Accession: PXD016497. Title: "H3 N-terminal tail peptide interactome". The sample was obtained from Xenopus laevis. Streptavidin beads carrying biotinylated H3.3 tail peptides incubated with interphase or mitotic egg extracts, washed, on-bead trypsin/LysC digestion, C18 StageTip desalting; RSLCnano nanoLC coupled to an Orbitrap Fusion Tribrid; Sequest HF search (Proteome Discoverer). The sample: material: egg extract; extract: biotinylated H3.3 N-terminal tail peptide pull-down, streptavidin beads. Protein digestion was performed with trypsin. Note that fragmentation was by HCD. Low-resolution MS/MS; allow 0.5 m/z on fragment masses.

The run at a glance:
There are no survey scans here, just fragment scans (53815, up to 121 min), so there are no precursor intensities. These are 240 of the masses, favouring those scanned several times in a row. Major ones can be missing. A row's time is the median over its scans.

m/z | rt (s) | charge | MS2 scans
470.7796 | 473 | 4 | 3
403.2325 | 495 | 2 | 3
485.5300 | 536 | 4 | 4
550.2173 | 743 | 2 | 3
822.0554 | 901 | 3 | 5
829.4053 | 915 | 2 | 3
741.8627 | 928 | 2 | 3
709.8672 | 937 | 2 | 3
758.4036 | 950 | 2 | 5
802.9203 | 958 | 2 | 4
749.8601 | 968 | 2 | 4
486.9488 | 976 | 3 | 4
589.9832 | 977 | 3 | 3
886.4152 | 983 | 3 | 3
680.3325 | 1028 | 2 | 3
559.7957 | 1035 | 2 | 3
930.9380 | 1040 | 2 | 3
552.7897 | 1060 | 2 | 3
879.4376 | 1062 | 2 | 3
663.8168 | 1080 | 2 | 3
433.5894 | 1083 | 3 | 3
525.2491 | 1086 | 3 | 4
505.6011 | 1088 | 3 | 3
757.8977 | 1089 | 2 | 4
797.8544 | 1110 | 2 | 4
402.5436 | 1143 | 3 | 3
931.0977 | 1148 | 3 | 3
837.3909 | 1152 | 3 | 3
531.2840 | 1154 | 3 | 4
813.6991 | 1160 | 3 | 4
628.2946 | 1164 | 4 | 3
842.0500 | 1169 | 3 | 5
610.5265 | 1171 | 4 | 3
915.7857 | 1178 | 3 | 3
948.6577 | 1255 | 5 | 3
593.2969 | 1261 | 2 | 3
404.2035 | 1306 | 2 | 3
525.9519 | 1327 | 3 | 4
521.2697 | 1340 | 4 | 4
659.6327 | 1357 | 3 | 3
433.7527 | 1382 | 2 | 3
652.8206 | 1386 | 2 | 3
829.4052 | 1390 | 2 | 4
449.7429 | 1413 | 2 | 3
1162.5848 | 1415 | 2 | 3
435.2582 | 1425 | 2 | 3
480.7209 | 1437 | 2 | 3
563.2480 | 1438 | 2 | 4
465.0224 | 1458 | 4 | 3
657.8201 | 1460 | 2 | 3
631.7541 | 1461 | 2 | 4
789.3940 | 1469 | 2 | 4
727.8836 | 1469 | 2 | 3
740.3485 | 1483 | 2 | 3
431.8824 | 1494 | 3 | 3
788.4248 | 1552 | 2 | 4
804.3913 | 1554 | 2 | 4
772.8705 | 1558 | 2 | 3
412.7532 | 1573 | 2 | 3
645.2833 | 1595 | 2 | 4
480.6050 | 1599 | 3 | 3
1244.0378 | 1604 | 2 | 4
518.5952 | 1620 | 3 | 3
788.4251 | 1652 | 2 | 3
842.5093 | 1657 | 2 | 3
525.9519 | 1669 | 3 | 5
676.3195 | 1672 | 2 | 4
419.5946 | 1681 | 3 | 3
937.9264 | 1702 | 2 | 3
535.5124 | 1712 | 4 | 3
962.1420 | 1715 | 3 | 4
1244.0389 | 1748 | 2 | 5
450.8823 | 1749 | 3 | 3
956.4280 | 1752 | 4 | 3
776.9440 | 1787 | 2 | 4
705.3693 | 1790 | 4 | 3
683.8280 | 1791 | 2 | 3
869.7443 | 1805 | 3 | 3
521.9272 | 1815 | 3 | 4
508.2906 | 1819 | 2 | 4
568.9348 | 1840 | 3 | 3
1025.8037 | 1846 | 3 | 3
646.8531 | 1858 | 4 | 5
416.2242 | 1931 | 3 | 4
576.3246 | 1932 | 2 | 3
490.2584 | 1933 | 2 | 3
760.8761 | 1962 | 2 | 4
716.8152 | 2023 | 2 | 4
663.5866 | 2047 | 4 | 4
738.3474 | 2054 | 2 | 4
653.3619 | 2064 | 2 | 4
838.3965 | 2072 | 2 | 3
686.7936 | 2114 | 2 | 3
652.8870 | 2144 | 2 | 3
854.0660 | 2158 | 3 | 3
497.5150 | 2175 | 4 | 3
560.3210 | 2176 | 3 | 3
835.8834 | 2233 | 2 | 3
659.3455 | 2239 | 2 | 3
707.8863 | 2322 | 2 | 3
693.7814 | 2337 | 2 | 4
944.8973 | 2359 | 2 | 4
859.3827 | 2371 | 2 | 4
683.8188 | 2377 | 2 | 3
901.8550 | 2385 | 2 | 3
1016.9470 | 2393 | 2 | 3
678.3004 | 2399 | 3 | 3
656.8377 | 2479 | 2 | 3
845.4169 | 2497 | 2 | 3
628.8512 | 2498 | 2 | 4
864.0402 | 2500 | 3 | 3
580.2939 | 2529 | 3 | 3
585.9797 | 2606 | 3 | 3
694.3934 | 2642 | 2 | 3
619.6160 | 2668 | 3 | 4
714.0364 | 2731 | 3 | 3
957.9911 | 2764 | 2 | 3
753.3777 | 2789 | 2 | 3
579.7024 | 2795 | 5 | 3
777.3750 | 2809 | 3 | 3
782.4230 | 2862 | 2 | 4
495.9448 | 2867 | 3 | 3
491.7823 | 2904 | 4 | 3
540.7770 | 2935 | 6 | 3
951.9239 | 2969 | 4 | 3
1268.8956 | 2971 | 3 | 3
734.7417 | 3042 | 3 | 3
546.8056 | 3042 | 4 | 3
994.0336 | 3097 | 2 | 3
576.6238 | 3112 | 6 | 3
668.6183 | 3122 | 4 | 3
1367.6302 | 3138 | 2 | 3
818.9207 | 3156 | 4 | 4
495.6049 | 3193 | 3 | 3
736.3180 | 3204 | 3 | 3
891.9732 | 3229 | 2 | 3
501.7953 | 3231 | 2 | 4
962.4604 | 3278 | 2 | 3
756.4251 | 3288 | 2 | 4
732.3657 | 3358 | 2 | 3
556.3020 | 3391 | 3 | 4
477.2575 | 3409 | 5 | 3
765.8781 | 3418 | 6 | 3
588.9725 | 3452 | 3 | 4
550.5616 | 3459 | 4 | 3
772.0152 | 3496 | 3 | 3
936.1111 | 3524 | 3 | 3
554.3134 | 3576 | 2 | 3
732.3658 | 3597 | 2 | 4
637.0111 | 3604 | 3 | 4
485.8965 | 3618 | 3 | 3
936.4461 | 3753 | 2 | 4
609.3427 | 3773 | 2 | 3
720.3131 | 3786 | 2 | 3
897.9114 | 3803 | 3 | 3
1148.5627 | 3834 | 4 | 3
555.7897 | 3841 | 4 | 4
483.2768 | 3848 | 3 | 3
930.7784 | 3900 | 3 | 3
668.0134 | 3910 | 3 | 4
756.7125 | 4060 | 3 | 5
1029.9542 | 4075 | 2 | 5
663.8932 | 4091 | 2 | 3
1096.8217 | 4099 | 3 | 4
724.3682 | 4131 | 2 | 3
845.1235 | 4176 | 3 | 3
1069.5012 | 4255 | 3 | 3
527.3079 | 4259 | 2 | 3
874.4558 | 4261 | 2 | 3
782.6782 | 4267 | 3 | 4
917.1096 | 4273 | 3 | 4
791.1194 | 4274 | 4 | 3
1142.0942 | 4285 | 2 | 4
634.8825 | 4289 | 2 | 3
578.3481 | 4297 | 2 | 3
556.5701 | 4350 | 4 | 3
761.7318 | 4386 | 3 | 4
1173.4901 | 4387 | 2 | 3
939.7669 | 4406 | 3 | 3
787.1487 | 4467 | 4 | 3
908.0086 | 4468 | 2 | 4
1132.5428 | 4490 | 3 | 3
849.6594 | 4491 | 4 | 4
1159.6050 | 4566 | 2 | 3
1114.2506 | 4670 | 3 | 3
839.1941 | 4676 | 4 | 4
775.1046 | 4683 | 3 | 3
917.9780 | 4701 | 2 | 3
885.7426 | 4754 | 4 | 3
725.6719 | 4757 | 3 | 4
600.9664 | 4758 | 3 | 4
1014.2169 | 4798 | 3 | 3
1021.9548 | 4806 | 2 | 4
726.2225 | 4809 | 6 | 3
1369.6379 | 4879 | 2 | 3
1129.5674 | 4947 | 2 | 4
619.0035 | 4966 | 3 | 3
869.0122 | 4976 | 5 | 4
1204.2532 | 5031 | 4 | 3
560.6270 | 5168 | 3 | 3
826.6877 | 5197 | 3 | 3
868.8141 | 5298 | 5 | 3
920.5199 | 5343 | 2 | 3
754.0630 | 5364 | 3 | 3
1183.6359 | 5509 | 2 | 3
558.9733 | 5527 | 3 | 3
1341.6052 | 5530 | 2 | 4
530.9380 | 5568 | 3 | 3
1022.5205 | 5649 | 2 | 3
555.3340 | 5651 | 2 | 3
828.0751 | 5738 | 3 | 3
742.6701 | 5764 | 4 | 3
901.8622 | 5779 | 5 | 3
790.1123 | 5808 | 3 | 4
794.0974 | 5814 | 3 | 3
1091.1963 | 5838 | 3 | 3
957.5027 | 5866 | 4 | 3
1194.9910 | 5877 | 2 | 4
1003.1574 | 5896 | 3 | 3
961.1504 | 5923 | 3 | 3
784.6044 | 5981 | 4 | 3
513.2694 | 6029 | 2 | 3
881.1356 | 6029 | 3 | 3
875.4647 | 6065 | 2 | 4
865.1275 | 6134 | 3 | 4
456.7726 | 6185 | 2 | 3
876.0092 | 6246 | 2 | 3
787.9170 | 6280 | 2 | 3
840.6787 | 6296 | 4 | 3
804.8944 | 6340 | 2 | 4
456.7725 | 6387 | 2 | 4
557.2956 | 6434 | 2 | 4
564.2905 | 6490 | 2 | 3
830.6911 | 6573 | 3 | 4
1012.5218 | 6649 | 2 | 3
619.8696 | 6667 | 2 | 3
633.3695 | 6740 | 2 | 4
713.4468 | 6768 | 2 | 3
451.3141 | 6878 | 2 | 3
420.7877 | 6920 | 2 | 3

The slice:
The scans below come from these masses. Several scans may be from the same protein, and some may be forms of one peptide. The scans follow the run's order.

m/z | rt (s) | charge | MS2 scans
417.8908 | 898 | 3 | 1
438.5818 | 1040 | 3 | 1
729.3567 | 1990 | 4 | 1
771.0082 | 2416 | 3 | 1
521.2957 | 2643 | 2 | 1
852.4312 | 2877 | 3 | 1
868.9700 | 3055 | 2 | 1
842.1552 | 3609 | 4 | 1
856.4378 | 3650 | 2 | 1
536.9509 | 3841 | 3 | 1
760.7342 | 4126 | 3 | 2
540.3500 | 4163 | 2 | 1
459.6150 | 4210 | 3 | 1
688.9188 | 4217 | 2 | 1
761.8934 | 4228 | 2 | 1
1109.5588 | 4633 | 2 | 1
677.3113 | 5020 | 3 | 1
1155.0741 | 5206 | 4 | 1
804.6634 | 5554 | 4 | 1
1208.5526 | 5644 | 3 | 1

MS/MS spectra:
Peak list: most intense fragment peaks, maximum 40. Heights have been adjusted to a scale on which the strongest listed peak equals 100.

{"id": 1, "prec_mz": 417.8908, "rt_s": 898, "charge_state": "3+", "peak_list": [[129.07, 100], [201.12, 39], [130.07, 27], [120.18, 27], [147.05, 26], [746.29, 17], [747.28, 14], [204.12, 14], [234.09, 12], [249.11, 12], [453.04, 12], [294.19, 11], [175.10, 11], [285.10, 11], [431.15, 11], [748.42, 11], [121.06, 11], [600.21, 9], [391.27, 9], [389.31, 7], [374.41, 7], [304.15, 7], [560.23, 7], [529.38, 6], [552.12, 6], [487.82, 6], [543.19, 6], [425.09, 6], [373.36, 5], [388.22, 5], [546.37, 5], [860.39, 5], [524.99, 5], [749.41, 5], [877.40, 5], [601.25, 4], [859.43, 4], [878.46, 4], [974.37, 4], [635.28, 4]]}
Peak labels:
  147.05 y1 +K
  546.37 y5
  373.36 y7^2 +KA
  635.28 b5
  389.31 b7^2 +AA
  129.07 y1-H2O
  529.38 y5-NH3
  974.37 b9-H2O
  487.82 b9-H2O^2
  249.11 a2
ID: LYDDKAATNIK
Chance of being right: 98%

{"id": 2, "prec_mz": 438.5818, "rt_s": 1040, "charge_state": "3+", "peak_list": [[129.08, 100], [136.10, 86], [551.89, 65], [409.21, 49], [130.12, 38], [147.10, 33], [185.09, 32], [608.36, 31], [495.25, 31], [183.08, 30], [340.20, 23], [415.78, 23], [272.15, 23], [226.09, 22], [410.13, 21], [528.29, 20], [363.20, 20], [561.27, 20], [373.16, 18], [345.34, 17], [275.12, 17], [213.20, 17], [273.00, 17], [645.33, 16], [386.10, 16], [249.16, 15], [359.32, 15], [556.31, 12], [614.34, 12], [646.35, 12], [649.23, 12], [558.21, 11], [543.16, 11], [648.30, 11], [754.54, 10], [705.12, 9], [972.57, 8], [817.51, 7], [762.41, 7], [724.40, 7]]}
Peak labels:
  147.10 y1 +K
  373.16 y3 +LL
  558.21 y5 +GQ
  645.33 y6 +S
  272.15 b2 +RD
  409.21 b3 +H
  556.31 b4 +F
  129.08 a1 or y1-H2O
ID: RDHFLSGQLLK
Chance of being right: 90%

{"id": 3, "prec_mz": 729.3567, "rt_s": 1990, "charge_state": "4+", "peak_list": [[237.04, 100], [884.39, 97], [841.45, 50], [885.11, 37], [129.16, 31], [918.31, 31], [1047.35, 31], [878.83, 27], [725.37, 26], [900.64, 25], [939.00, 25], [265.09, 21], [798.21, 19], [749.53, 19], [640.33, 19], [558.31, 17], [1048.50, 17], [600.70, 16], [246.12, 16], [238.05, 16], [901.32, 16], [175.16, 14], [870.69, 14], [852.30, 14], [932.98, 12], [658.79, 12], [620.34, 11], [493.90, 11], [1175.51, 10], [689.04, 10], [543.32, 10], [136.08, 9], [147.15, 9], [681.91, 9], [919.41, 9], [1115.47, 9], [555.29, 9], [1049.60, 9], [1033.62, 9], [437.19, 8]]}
Peak labels:
  175.16 y1 +R
  246.12 y2 +A
  620.34 y5 +NME
  918.31 y8 +GLQ
  1047.35 y9 +E
  1175.51 y10 +K
  852.30 y15^2
  900.64 y16^2 +P
  600.70 y16^3
  1033.62 y18^2 +HE
  841.45 y22^3
  884.39 y23^3 +E
  265.09 b2 +TY
  493.90 b8^2
  1115.47 b9 +E
  558.31 b9^2
  870.69 b15^2
  901.32 y8-NH3
  237.04 a2
  136.08 Y immonium
  919.41 y8 iso1
  1048.50 y9 iso1
ID: TYEEGLRHEPTNAQLKEGLQNMEAR
Chance of being right: 99%

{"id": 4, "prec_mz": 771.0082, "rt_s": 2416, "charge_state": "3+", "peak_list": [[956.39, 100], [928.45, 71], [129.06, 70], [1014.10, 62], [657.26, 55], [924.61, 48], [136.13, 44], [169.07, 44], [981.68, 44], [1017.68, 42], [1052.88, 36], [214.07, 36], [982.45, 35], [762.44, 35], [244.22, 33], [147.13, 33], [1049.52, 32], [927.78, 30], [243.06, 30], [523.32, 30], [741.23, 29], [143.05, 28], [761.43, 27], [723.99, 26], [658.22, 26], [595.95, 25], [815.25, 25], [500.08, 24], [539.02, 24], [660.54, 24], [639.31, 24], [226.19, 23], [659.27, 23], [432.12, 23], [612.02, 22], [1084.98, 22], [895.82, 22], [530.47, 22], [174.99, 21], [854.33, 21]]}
Peak labels:
  174.99 y1 +R
  815.25 y8
  530.47 y10^2 +DE
  595.95 y11^2 +M
  660.54 y12^2 +E
  854.33 y15^2 +EQM
  956.39 y17^2 +GM(ox)
  1014.10 y18^2 +D
  1049.52 y19^2 +A
  1084.98 y20^2 +A
  723.99 y20^3
  143.05 b2 +AA
  214.07 b3 +A
  927.78 y16^2 or b18^2
ID: AAAADGM(ox)EQMEMDESRGGIGLR
Chance of being right: 85%
Alternatives: AAAADGMEQM(ox)EMDESRGGIGLR (confidence 10%)
Positional isomers that this scan does not fully resolve.

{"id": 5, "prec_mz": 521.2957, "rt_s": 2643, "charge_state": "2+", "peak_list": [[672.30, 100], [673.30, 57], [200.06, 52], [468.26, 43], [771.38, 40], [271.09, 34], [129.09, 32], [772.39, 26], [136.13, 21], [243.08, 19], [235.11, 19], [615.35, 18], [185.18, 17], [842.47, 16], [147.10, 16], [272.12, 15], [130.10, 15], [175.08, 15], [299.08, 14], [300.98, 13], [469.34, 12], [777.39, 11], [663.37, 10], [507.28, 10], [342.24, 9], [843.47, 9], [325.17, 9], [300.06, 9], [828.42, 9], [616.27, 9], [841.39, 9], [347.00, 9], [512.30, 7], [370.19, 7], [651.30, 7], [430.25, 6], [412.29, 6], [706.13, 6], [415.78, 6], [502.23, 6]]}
Peak labels:
  175.08 y1 +R
  272.12 y2 +P
  468.26 y4 +PV
  615.35 y5 +F
  672.30 y6 +G
  771.38 y7 +V
  842.47 y8 +A
  129.09 b2 +GA
  200.06 b3 +A
  271.09 b4 +A
  370.19 b5 +V
  243.08 a4
  512.30 prec-H2O^2
  469.34 y4 iso1
  616.27 y5 iso1
  673.30 y6 iso1
  772.39 y7 iso1
  843.47 y8 iso1
ID: GAAAVGFPVPR
Chance of being right: 99%

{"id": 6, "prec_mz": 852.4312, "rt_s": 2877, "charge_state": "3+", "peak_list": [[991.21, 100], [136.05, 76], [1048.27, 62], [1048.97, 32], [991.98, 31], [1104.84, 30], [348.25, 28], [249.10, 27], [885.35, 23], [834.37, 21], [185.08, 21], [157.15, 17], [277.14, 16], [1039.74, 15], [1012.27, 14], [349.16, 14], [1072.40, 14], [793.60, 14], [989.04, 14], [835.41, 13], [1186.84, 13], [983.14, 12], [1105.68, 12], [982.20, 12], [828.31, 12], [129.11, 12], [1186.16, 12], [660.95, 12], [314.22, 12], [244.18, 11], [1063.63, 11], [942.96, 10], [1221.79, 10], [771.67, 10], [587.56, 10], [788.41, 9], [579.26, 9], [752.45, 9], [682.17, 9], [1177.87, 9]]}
Peak labels:
  752.45 y6
  828.31 y14^2
  885.35 y15^2 +L
  991.21 y17^2 +PD
  1048.27 y18^2 +N
  1104.84 y19^2 +I
  1186.16 y20^2 +Y
  1221.79 y21^2 +A
  185.08 b2 +LA
  348.25 b3 +Y
  129.11 y1-H2O
  982.20 y17-H2O^2
  157.15 a2
  136.05 Y immonium
ID: LAYINPDLAFEEKNKGNESFQK
Chance of being right: 90%

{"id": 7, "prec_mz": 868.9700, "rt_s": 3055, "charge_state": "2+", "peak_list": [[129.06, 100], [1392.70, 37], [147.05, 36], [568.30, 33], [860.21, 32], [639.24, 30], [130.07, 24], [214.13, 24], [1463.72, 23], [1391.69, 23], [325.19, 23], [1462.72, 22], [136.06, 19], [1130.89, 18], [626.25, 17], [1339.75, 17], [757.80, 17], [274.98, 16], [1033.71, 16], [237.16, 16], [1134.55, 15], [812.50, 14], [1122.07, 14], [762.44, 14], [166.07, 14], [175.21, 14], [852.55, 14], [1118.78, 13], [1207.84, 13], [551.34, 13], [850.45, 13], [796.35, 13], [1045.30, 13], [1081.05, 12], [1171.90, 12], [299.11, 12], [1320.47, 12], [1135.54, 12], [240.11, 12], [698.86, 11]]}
Peak labels:
  147.05 y1 +K
  1134.55 y9
  568.30 y9^2
  762.44 y12^2 +LEF
  214.13 b3 +AAA
  1391.69 b12
  1462.72 b13 +A
  129.06 y1-H2O
  1392.70 y11-H2O
  812.50 b8-H2O
  299.11 a4
  860.21 prec-H2O^2
  1135.54 y9 iso1
  1463.72 b13 iso1
ID: AAALEFLNRFEEAKK
Chance of being right: 90%

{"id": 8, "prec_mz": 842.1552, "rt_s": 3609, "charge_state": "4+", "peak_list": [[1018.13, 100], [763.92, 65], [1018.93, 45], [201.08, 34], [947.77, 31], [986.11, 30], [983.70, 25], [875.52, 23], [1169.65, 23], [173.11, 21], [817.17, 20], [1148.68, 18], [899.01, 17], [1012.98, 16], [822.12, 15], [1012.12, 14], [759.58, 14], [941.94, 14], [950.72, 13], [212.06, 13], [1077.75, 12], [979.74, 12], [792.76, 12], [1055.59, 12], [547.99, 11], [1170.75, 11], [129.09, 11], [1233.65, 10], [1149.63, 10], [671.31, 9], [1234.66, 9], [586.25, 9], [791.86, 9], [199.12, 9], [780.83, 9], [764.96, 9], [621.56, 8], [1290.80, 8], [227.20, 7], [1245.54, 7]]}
Peak labels:
  671.31 y13^2
  822.12 y16^2 +GDE
  950.72 y18^2 +QE
  1169.65 y22^2
  1233.65 y23^2 +Q
  1018.13 y28^3
  1055.59 y29^3 +L
  201.08 b2 +SL
  173.11 a2
  947.77 y26^3 or b17^2
ID: SLLPNFNLQGEDHQEGDEAGAARDLNQGVNR with an M+1 precursor
Chance of being right: 90%

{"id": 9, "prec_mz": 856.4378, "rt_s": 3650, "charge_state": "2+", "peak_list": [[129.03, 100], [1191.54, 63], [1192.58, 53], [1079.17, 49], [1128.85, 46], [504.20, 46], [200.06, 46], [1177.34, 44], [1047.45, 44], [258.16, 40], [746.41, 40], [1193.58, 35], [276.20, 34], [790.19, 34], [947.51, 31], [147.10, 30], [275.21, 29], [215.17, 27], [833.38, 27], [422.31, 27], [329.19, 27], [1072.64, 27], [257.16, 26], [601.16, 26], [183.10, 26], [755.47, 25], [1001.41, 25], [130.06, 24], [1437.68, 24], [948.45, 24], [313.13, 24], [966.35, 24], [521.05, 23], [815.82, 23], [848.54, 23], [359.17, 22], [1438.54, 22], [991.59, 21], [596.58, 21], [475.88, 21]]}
Peak labels:
  147.10 y1 +K
  275.21 y2 +Q
  422.31 y3 +F
  746.41 y6 +PNL
  833.38 y7 +S
  947.51 y8 +N
  1191.54 y10 +PF
  596.58 y10^2
  276.20 b2 +KF
  521.05 b4 +MN
  966.35 b8
  1177.34 b10 +PN
  1437.68 b12 +LF
  129.03 y1-H2O
  257.16 y2-H2O
  258.16 b2-H2O
  504.20 b4-NH3
  601.16 b5-NH3
  1192.58 y10 iso1
  1438.54 b12 iso1
ID: KFMNPFNSPNLFQK
Chance of being right: 99%

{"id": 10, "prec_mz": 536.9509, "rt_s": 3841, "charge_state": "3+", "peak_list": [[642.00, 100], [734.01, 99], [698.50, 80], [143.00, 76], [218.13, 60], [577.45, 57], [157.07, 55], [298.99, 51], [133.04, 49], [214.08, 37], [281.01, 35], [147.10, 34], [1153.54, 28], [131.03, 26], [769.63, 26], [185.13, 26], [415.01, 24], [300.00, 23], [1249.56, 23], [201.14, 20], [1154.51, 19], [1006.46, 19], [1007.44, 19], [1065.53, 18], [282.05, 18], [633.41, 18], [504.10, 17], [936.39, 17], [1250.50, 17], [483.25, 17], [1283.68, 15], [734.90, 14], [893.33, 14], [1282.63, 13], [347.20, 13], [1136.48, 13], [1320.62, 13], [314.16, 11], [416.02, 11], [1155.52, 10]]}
Compared with scan 7, the neutral mass is about 128.09 Da lighter. Recurring here: that scan's b3 and y1. Moved by the same mass, divided by the ion's charge: that scan's y9 to 1006.46 (y8 here), y9^2 to 504.10 (y8^2 here), y12^2 to 698.50 (y11^2 here).
Peak labels:
  147.10 y1 +K
  218.13 y2 +A
  347.20 y3 +E
  893.33 y7
  1006.46 y8 +L
  504.10 y8^2
  1153.54 y9 +F
  577.45 y9^2
  1282.63 y10 +E
  642.00 y10^2
  698.50 y11^2 +L
  734.01 y12^2 +A
  769.63 y13^2 +A
  143.00 b2 +AA
  214.08 b3 +A
  201.14 y2-NH3
  1136.48 y9-NH3
  1154.51 y9 iso1
ID: AAALEFLNRFEEAK
Chance of being right: 99%

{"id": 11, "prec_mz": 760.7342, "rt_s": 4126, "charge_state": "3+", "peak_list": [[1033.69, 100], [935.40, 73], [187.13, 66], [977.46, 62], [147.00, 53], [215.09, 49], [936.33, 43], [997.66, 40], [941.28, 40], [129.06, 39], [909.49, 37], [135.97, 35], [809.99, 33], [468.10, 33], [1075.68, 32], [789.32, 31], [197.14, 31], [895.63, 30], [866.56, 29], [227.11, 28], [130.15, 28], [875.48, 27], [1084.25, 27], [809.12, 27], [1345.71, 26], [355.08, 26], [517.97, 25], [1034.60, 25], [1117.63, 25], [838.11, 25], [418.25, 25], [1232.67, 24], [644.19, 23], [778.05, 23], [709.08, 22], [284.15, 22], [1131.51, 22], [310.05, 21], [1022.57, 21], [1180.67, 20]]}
Peak labels:
  147.00 y1 +K
  418.25 y4 +TAV
  355.08 y6^2 +QY
  935.40 y8 +PE
  838.11 y14^2
  895.63 y15^2 +D
  977.46 y16^2 +Y
  1033.69 y17^2 +L
  1084.25 y18^2 +T
  215.09 b2 +LT
  875.48 b7
  1117.63 b9 +LE
  1345.71 b11 +NN
  129.06 y1-H2O
  197.14 b2-H2O
  187.13 a2
  135.97 Y immonium
  936.33 y8 iso1
ID: LTLYDRILENNPEQYTAVK
Chance of being right: 99%

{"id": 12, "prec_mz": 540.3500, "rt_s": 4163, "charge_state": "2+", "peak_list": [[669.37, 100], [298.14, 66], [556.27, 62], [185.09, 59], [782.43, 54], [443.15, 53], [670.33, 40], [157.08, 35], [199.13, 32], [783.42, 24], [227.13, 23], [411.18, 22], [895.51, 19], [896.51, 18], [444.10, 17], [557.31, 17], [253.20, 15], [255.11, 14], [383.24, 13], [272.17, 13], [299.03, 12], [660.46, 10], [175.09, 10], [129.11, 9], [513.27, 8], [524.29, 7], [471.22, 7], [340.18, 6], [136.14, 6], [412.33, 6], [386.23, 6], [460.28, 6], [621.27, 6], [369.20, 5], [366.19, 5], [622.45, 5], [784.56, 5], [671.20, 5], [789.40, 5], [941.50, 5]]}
Peak labels:
  175.09 y1 +R
  272.17 y2 +P
  386.23 y3 +N
  443.15 y4 +G
  556.27 y5 +I
  669.37 y6 +L
  782.43 y7 +I
  895.51 y8 +L
  185.09 b2 +AL
  298.14 b3 +L
  411.18 b4 +I
  524.29 b5 +L
  255.11 y2-NH3
  369.20 y3-NH3
  383.24 a4
  157.08 a2 or y1-H2O
  412.33 b4 iso1
  444.10 y4 iso1
  557.31 y5 iso1
  670.33 y6 iso1
  783.42 y7 iso1
ID: ALLILIGNPR
Chance of being right: 99%

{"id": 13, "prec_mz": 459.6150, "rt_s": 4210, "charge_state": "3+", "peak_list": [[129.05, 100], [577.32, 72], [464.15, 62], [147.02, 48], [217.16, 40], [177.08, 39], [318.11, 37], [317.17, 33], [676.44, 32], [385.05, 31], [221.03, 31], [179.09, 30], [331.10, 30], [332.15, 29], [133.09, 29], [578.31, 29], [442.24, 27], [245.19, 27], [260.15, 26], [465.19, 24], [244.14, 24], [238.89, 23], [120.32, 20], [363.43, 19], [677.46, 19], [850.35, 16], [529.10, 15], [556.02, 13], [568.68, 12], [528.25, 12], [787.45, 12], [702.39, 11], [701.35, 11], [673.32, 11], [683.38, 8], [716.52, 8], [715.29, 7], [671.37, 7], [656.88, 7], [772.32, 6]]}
Peak labels:
  147.02 y1 +K
  260.15 y2 +L
  317.17 y3 +G
  464.15 y4 +F
  577.32 y5 +I
  676.44 y6 +V
  568.68 y10^2
  244.14 b4^2
  701.35 b6 +SQ
  129.05 y1-H2O
  787.45 y7-NH3
  683.38 b6-H2O
  465.19 y4 iso1
  578.31 y5 iso1
ID: KIPFSQVIFGLK
Chance of being right: 99%

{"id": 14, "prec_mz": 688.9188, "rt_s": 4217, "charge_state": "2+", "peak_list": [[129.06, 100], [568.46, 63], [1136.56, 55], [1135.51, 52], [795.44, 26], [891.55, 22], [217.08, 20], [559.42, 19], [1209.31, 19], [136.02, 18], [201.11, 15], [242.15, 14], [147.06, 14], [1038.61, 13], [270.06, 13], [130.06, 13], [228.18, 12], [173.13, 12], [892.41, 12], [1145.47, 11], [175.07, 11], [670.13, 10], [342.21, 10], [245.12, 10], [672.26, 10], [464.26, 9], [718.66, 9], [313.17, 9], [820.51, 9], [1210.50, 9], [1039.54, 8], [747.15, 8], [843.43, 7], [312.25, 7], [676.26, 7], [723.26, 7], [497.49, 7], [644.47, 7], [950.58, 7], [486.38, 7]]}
The same neutral mass as scan 13, at another charge and at about the same time. Shared peaks include that scan's y1, y4 and y10^2.
Peak labels:
  147.06 y1 +K
  464.26 y4 +FGL
  891.55 y8
  1038.61 y9 +F
  1135.51 y10 +P
  568.46 y10^2
  242.15 b2 +KI
  486.38 b4 +PF
  129.06 y1-H2O
  892.41 y8 iso1
  1039.54 y9 iso1
ID: KIPFSQVIFGLK
Chance of being right: 99%

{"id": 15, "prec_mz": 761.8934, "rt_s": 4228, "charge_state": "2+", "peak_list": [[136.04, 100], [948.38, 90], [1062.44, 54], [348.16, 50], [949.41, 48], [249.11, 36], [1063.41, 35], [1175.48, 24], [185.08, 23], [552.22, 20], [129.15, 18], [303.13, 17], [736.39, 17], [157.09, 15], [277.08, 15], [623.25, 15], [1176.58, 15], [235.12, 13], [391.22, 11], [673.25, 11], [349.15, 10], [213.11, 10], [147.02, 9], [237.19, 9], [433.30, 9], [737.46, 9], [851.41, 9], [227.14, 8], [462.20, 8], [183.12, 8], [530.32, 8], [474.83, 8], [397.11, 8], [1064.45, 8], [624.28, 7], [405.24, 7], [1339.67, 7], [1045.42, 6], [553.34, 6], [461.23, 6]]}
Relative to scan 6, this peptide measures about 1032.50 Da lighter. The peaks in common include scan 6's b2 and b3. Moved by the same mass, divided by the ion's charge: that scan's y17^2 to 474.83 (y8^2 here).
Peak labels:
  147.02 y1 +K
  405.24 y3 +EE
  552.22 y4 +F
  623.25 y5 +A
  736.39 y6 +L
  851.41 y7 +D
  948.38 y8 +P
  474.83 y8^2
  1062.44 y9 +N
  1175.48 y10 +I
  185.08 b2 +LA
  348.16 b3 +Y
  461.23 b4 +I
  129.15 y1-H2O
  1045.42 y9-NH3
  157.09 a2
  433.30 a4
  136.04 Y immonium
  553.34 y4 iso1
  624.28 y5 iso1
  737.46 y6 iso1
  949.41 y8 iso1
  1063.41 y9 iso1
  1176.58 y10 iso1
ID: LAYINPDLAFEEK
Chance of being right: 99%

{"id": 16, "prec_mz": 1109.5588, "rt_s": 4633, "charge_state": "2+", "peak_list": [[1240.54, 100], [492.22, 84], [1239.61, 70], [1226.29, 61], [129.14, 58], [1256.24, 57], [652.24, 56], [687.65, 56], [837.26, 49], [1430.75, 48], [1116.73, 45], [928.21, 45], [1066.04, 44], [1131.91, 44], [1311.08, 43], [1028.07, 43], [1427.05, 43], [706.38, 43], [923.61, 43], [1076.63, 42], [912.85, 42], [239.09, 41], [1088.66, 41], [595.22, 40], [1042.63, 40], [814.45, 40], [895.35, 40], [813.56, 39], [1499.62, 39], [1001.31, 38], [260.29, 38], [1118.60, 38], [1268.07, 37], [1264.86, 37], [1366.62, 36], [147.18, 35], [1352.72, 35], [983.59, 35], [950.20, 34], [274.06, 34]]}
Peak labels:
  147.18 y1 +K
  260.29 y2 +L
  687.65 y6
  895.35 y8 +HA
  1239.61 y11 +SQE
  1352.72 y12 +L
  1499.62 y13 +F
  814.45 y14^2 +Q
  1066.04 y19^2
  274.06 b3 +SGE
  492.22 b5 +AF
  923.61 b17^2
  129.14 y1-H2O
ID: SGEAFVQFLSQEHADQALLK
Chance of being right: 99%

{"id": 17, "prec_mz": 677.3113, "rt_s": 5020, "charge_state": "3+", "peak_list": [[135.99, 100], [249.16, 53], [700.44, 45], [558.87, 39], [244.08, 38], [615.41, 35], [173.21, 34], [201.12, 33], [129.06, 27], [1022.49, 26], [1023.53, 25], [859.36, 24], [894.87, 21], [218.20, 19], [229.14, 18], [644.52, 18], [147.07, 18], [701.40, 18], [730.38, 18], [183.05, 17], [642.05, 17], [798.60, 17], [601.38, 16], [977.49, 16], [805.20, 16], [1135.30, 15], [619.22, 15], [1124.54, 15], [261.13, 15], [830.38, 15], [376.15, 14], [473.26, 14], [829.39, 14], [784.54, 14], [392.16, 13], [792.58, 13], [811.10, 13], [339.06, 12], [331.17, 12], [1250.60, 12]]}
Peak labels:
  147.07 y1 +K
  218.20 y2 +A
  331.17 y3 +I
  615.41 y5 +FH
  730.38 y6 +D
  859.36 y7 +E
  1022.49 y8 +Y
  1250.60 y10 +DL
  392.16 b3 +YLD
  129.06 y1-H2O
  201.12 y2-NH3
  811.10 y13-H2O^2
  642.05 b10-H2O^2
  249.16 a2
  135.99 Y immonium
ID: YLDQMEDLYEDFHIAK
Chance of being right: 99%

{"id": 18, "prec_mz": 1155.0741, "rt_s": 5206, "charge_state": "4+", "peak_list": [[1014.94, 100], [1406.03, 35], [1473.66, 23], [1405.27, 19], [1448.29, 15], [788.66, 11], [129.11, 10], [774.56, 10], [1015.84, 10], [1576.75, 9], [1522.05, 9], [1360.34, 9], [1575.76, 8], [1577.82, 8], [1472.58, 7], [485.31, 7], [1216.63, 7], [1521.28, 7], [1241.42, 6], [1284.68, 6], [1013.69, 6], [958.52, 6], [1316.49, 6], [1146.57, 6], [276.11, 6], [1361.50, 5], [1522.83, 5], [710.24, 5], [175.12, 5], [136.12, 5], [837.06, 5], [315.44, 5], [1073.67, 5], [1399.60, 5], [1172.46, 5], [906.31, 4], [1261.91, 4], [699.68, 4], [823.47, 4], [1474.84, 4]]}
Peak labels:
  175.12 y1 +R
  710.24 y6
  958.52 y8 +FT
  1316.49 y22^2
  1472.58 y25^2 +PES
  1521.28 y26^2 +P
  1014.94 y26^3
  1405.27 y36^3
  276.11 b2 +FQ
  1575.76 b13
  788.66 b13^2
  837.06 b14^2 +P
  1406.03 b36^3
  1284.68 y11-NH3
  136.12 Y immonium
  1576.75 b13 iso1
ID: FQKPIERIEDDGFPPESSLNYELEREVPLDDFTPPNNLR with an M+1 precursor
Chance of being right: 85%
Alternatives: FQKPIERIEDDGFPPESSLN(deam)YELEREVPLDDFTPPNNLR (confidence 5%)
The extra dalton could be deamidation or an isotope peak.

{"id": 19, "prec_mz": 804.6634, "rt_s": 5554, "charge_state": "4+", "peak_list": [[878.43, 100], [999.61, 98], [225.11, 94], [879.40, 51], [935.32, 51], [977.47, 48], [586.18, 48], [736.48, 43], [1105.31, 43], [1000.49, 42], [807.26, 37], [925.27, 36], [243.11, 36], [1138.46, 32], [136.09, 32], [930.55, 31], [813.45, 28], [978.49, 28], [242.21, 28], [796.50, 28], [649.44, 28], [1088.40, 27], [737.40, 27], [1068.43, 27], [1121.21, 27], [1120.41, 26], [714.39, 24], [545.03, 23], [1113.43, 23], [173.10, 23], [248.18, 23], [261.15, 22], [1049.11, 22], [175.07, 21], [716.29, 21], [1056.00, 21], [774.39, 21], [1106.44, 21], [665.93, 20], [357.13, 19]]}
Peak labels:
  248.18 y2 +TK
  736.48 y6
  807.26 y7 +A
  878.43 y8 +A
  977.47 y9 +V
  1105.31 y10 +Q
  225.11 b2 +SH
  935.32 b16^2
  999.61 b17^2 +E
  1120.41 b19^2 +LQ
  1056.00 b18^2 or y18-H2O^2
  136.09 Y immonium
  737.40 y6 iso1
  879.40 y8 iso1
  978.49 y9 iso1
  1106.44 y10 iso1
ID: SHPSILKIPNELFYDNELQVAAN(deam)EMITK
Chance of being right: 85%

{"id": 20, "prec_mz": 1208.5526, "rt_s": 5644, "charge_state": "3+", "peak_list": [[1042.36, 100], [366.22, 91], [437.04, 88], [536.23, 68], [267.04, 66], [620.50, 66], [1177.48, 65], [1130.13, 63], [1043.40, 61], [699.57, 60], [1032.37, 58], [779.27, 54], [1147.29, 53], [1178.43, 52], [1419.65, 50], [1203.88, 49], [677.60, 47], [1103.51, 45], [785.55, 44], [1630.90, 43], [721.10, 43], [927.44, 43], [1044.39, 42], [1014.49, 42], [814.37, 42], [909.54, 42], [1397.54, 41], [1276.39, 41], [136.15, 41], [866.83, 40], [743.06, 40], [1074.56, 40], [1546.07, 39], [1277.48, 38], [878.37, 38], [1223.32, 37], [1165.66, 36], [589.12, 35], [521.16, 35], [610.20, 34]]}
Peak labels:
  610.20 y5
  1014.49 y8 +FEQ
  1177.48 y9 +Y
  814.37 b7
  927.44 b8 +L
  1042.36 b9 +D
  1103.51 b19^2
  1130.13 b20-H2O^2
  1165.66 b21-H2O^2
  136.15 Y immonium
  1043.40 b9 iso1
  1178.43 y9 iso1
ID: HYGQAQELDPTNMTYITNQAAVYFEQADYNK
Chance of being right: 90%

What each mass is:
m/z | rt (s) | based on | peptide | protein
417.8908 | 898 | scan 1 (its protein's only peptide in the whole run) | LYDDKAATNIK | Vitelline membrane outer layer protein 1-like (A0A1L8H3W3) (rests on one peptide)
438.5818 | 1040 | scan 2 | RDHFLSGQLLK | UBX domain-containing protein (A0A974BTC9)
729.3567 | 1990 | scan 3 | TYEEGLRHEPTNAQLKEGLQNMEAR | stip1
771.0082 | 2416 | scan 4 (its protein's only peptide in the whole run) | AAAADGM(ox)EQMEMDESRGGIGLR (site uncertain) | psmc5.L (rests on one peptide)
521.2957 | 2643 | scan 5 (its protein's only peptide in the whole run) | GAAAVGFPVPR | alg3.S (rests on one peptide)
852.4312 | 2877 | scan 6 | LAYINPDLAFEEKNKGNESFQK | a variant or close relative of stip1
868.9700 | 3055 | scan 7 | AAALEFLNRFEEAKK | stip1
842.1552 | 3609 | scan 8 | SLLPNFNLQGEDHQEGDEAGAARDLNQGVNR with an M+1 precursor | tcf25.L
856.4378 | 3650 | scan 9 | KFMNPFNSPNLFQK | stip1
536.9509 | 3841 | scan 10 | AAALEFLNRFEEAK | stip1
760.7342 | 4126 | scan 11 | LTLYDRILENNPEQYTAVK | RNA helicase (A0A974DNL4)
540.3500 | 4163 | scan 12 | ALLILIGNPR | RNA helicase (A0A974DNL4)
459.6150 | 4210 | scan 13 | KIPFSQVIFGLK | RNA helicase (A0A974DNL4)
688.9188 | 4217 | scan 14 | KIPFSQVIFGLK | RNA helicase (A0A974DNL4)
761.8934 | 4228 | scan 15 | LAYINPDLAFEEK | a variant or close relative of stip1
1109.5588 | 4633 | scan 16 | SGEAFVQFLSQEHADQALLK | grsf1.L
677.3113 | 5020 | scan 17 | YLDQMEDLYEDFHIAK | get3
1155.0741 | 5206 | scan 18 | FQKPIERIEDDGFPPESSLNYELEREVPLDDFTPPNNLR with an M+1 precursor | RNA helicase (A0A974DNL4)
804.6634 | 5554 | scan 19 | SHPSILKIPNELFYDNELQVAAN(deam)EMITK | RNA helicase (A0A974DNL4)
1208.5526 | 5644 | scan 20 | HYGQAQELDPTNMTYITNQAAVYFEQADYNK | a variant or close relative of stip1

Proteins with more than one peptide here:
- Scans 3, 6, 7, 9, 10, 15 and 20: 7 peptides of Stress-induced-phosphoprotein 1 (stip1, Q7ZWU1) or of its close relatives.
- Scans 11, 12, 13, 14, 18 and 19: 5 peptides of RNA helicase (XELAEV_18012344mg, A0A974DNL4). These scans cover residues 77-88, 298-336, 524-542, 771-798 and 948-957 of its 1027 residues.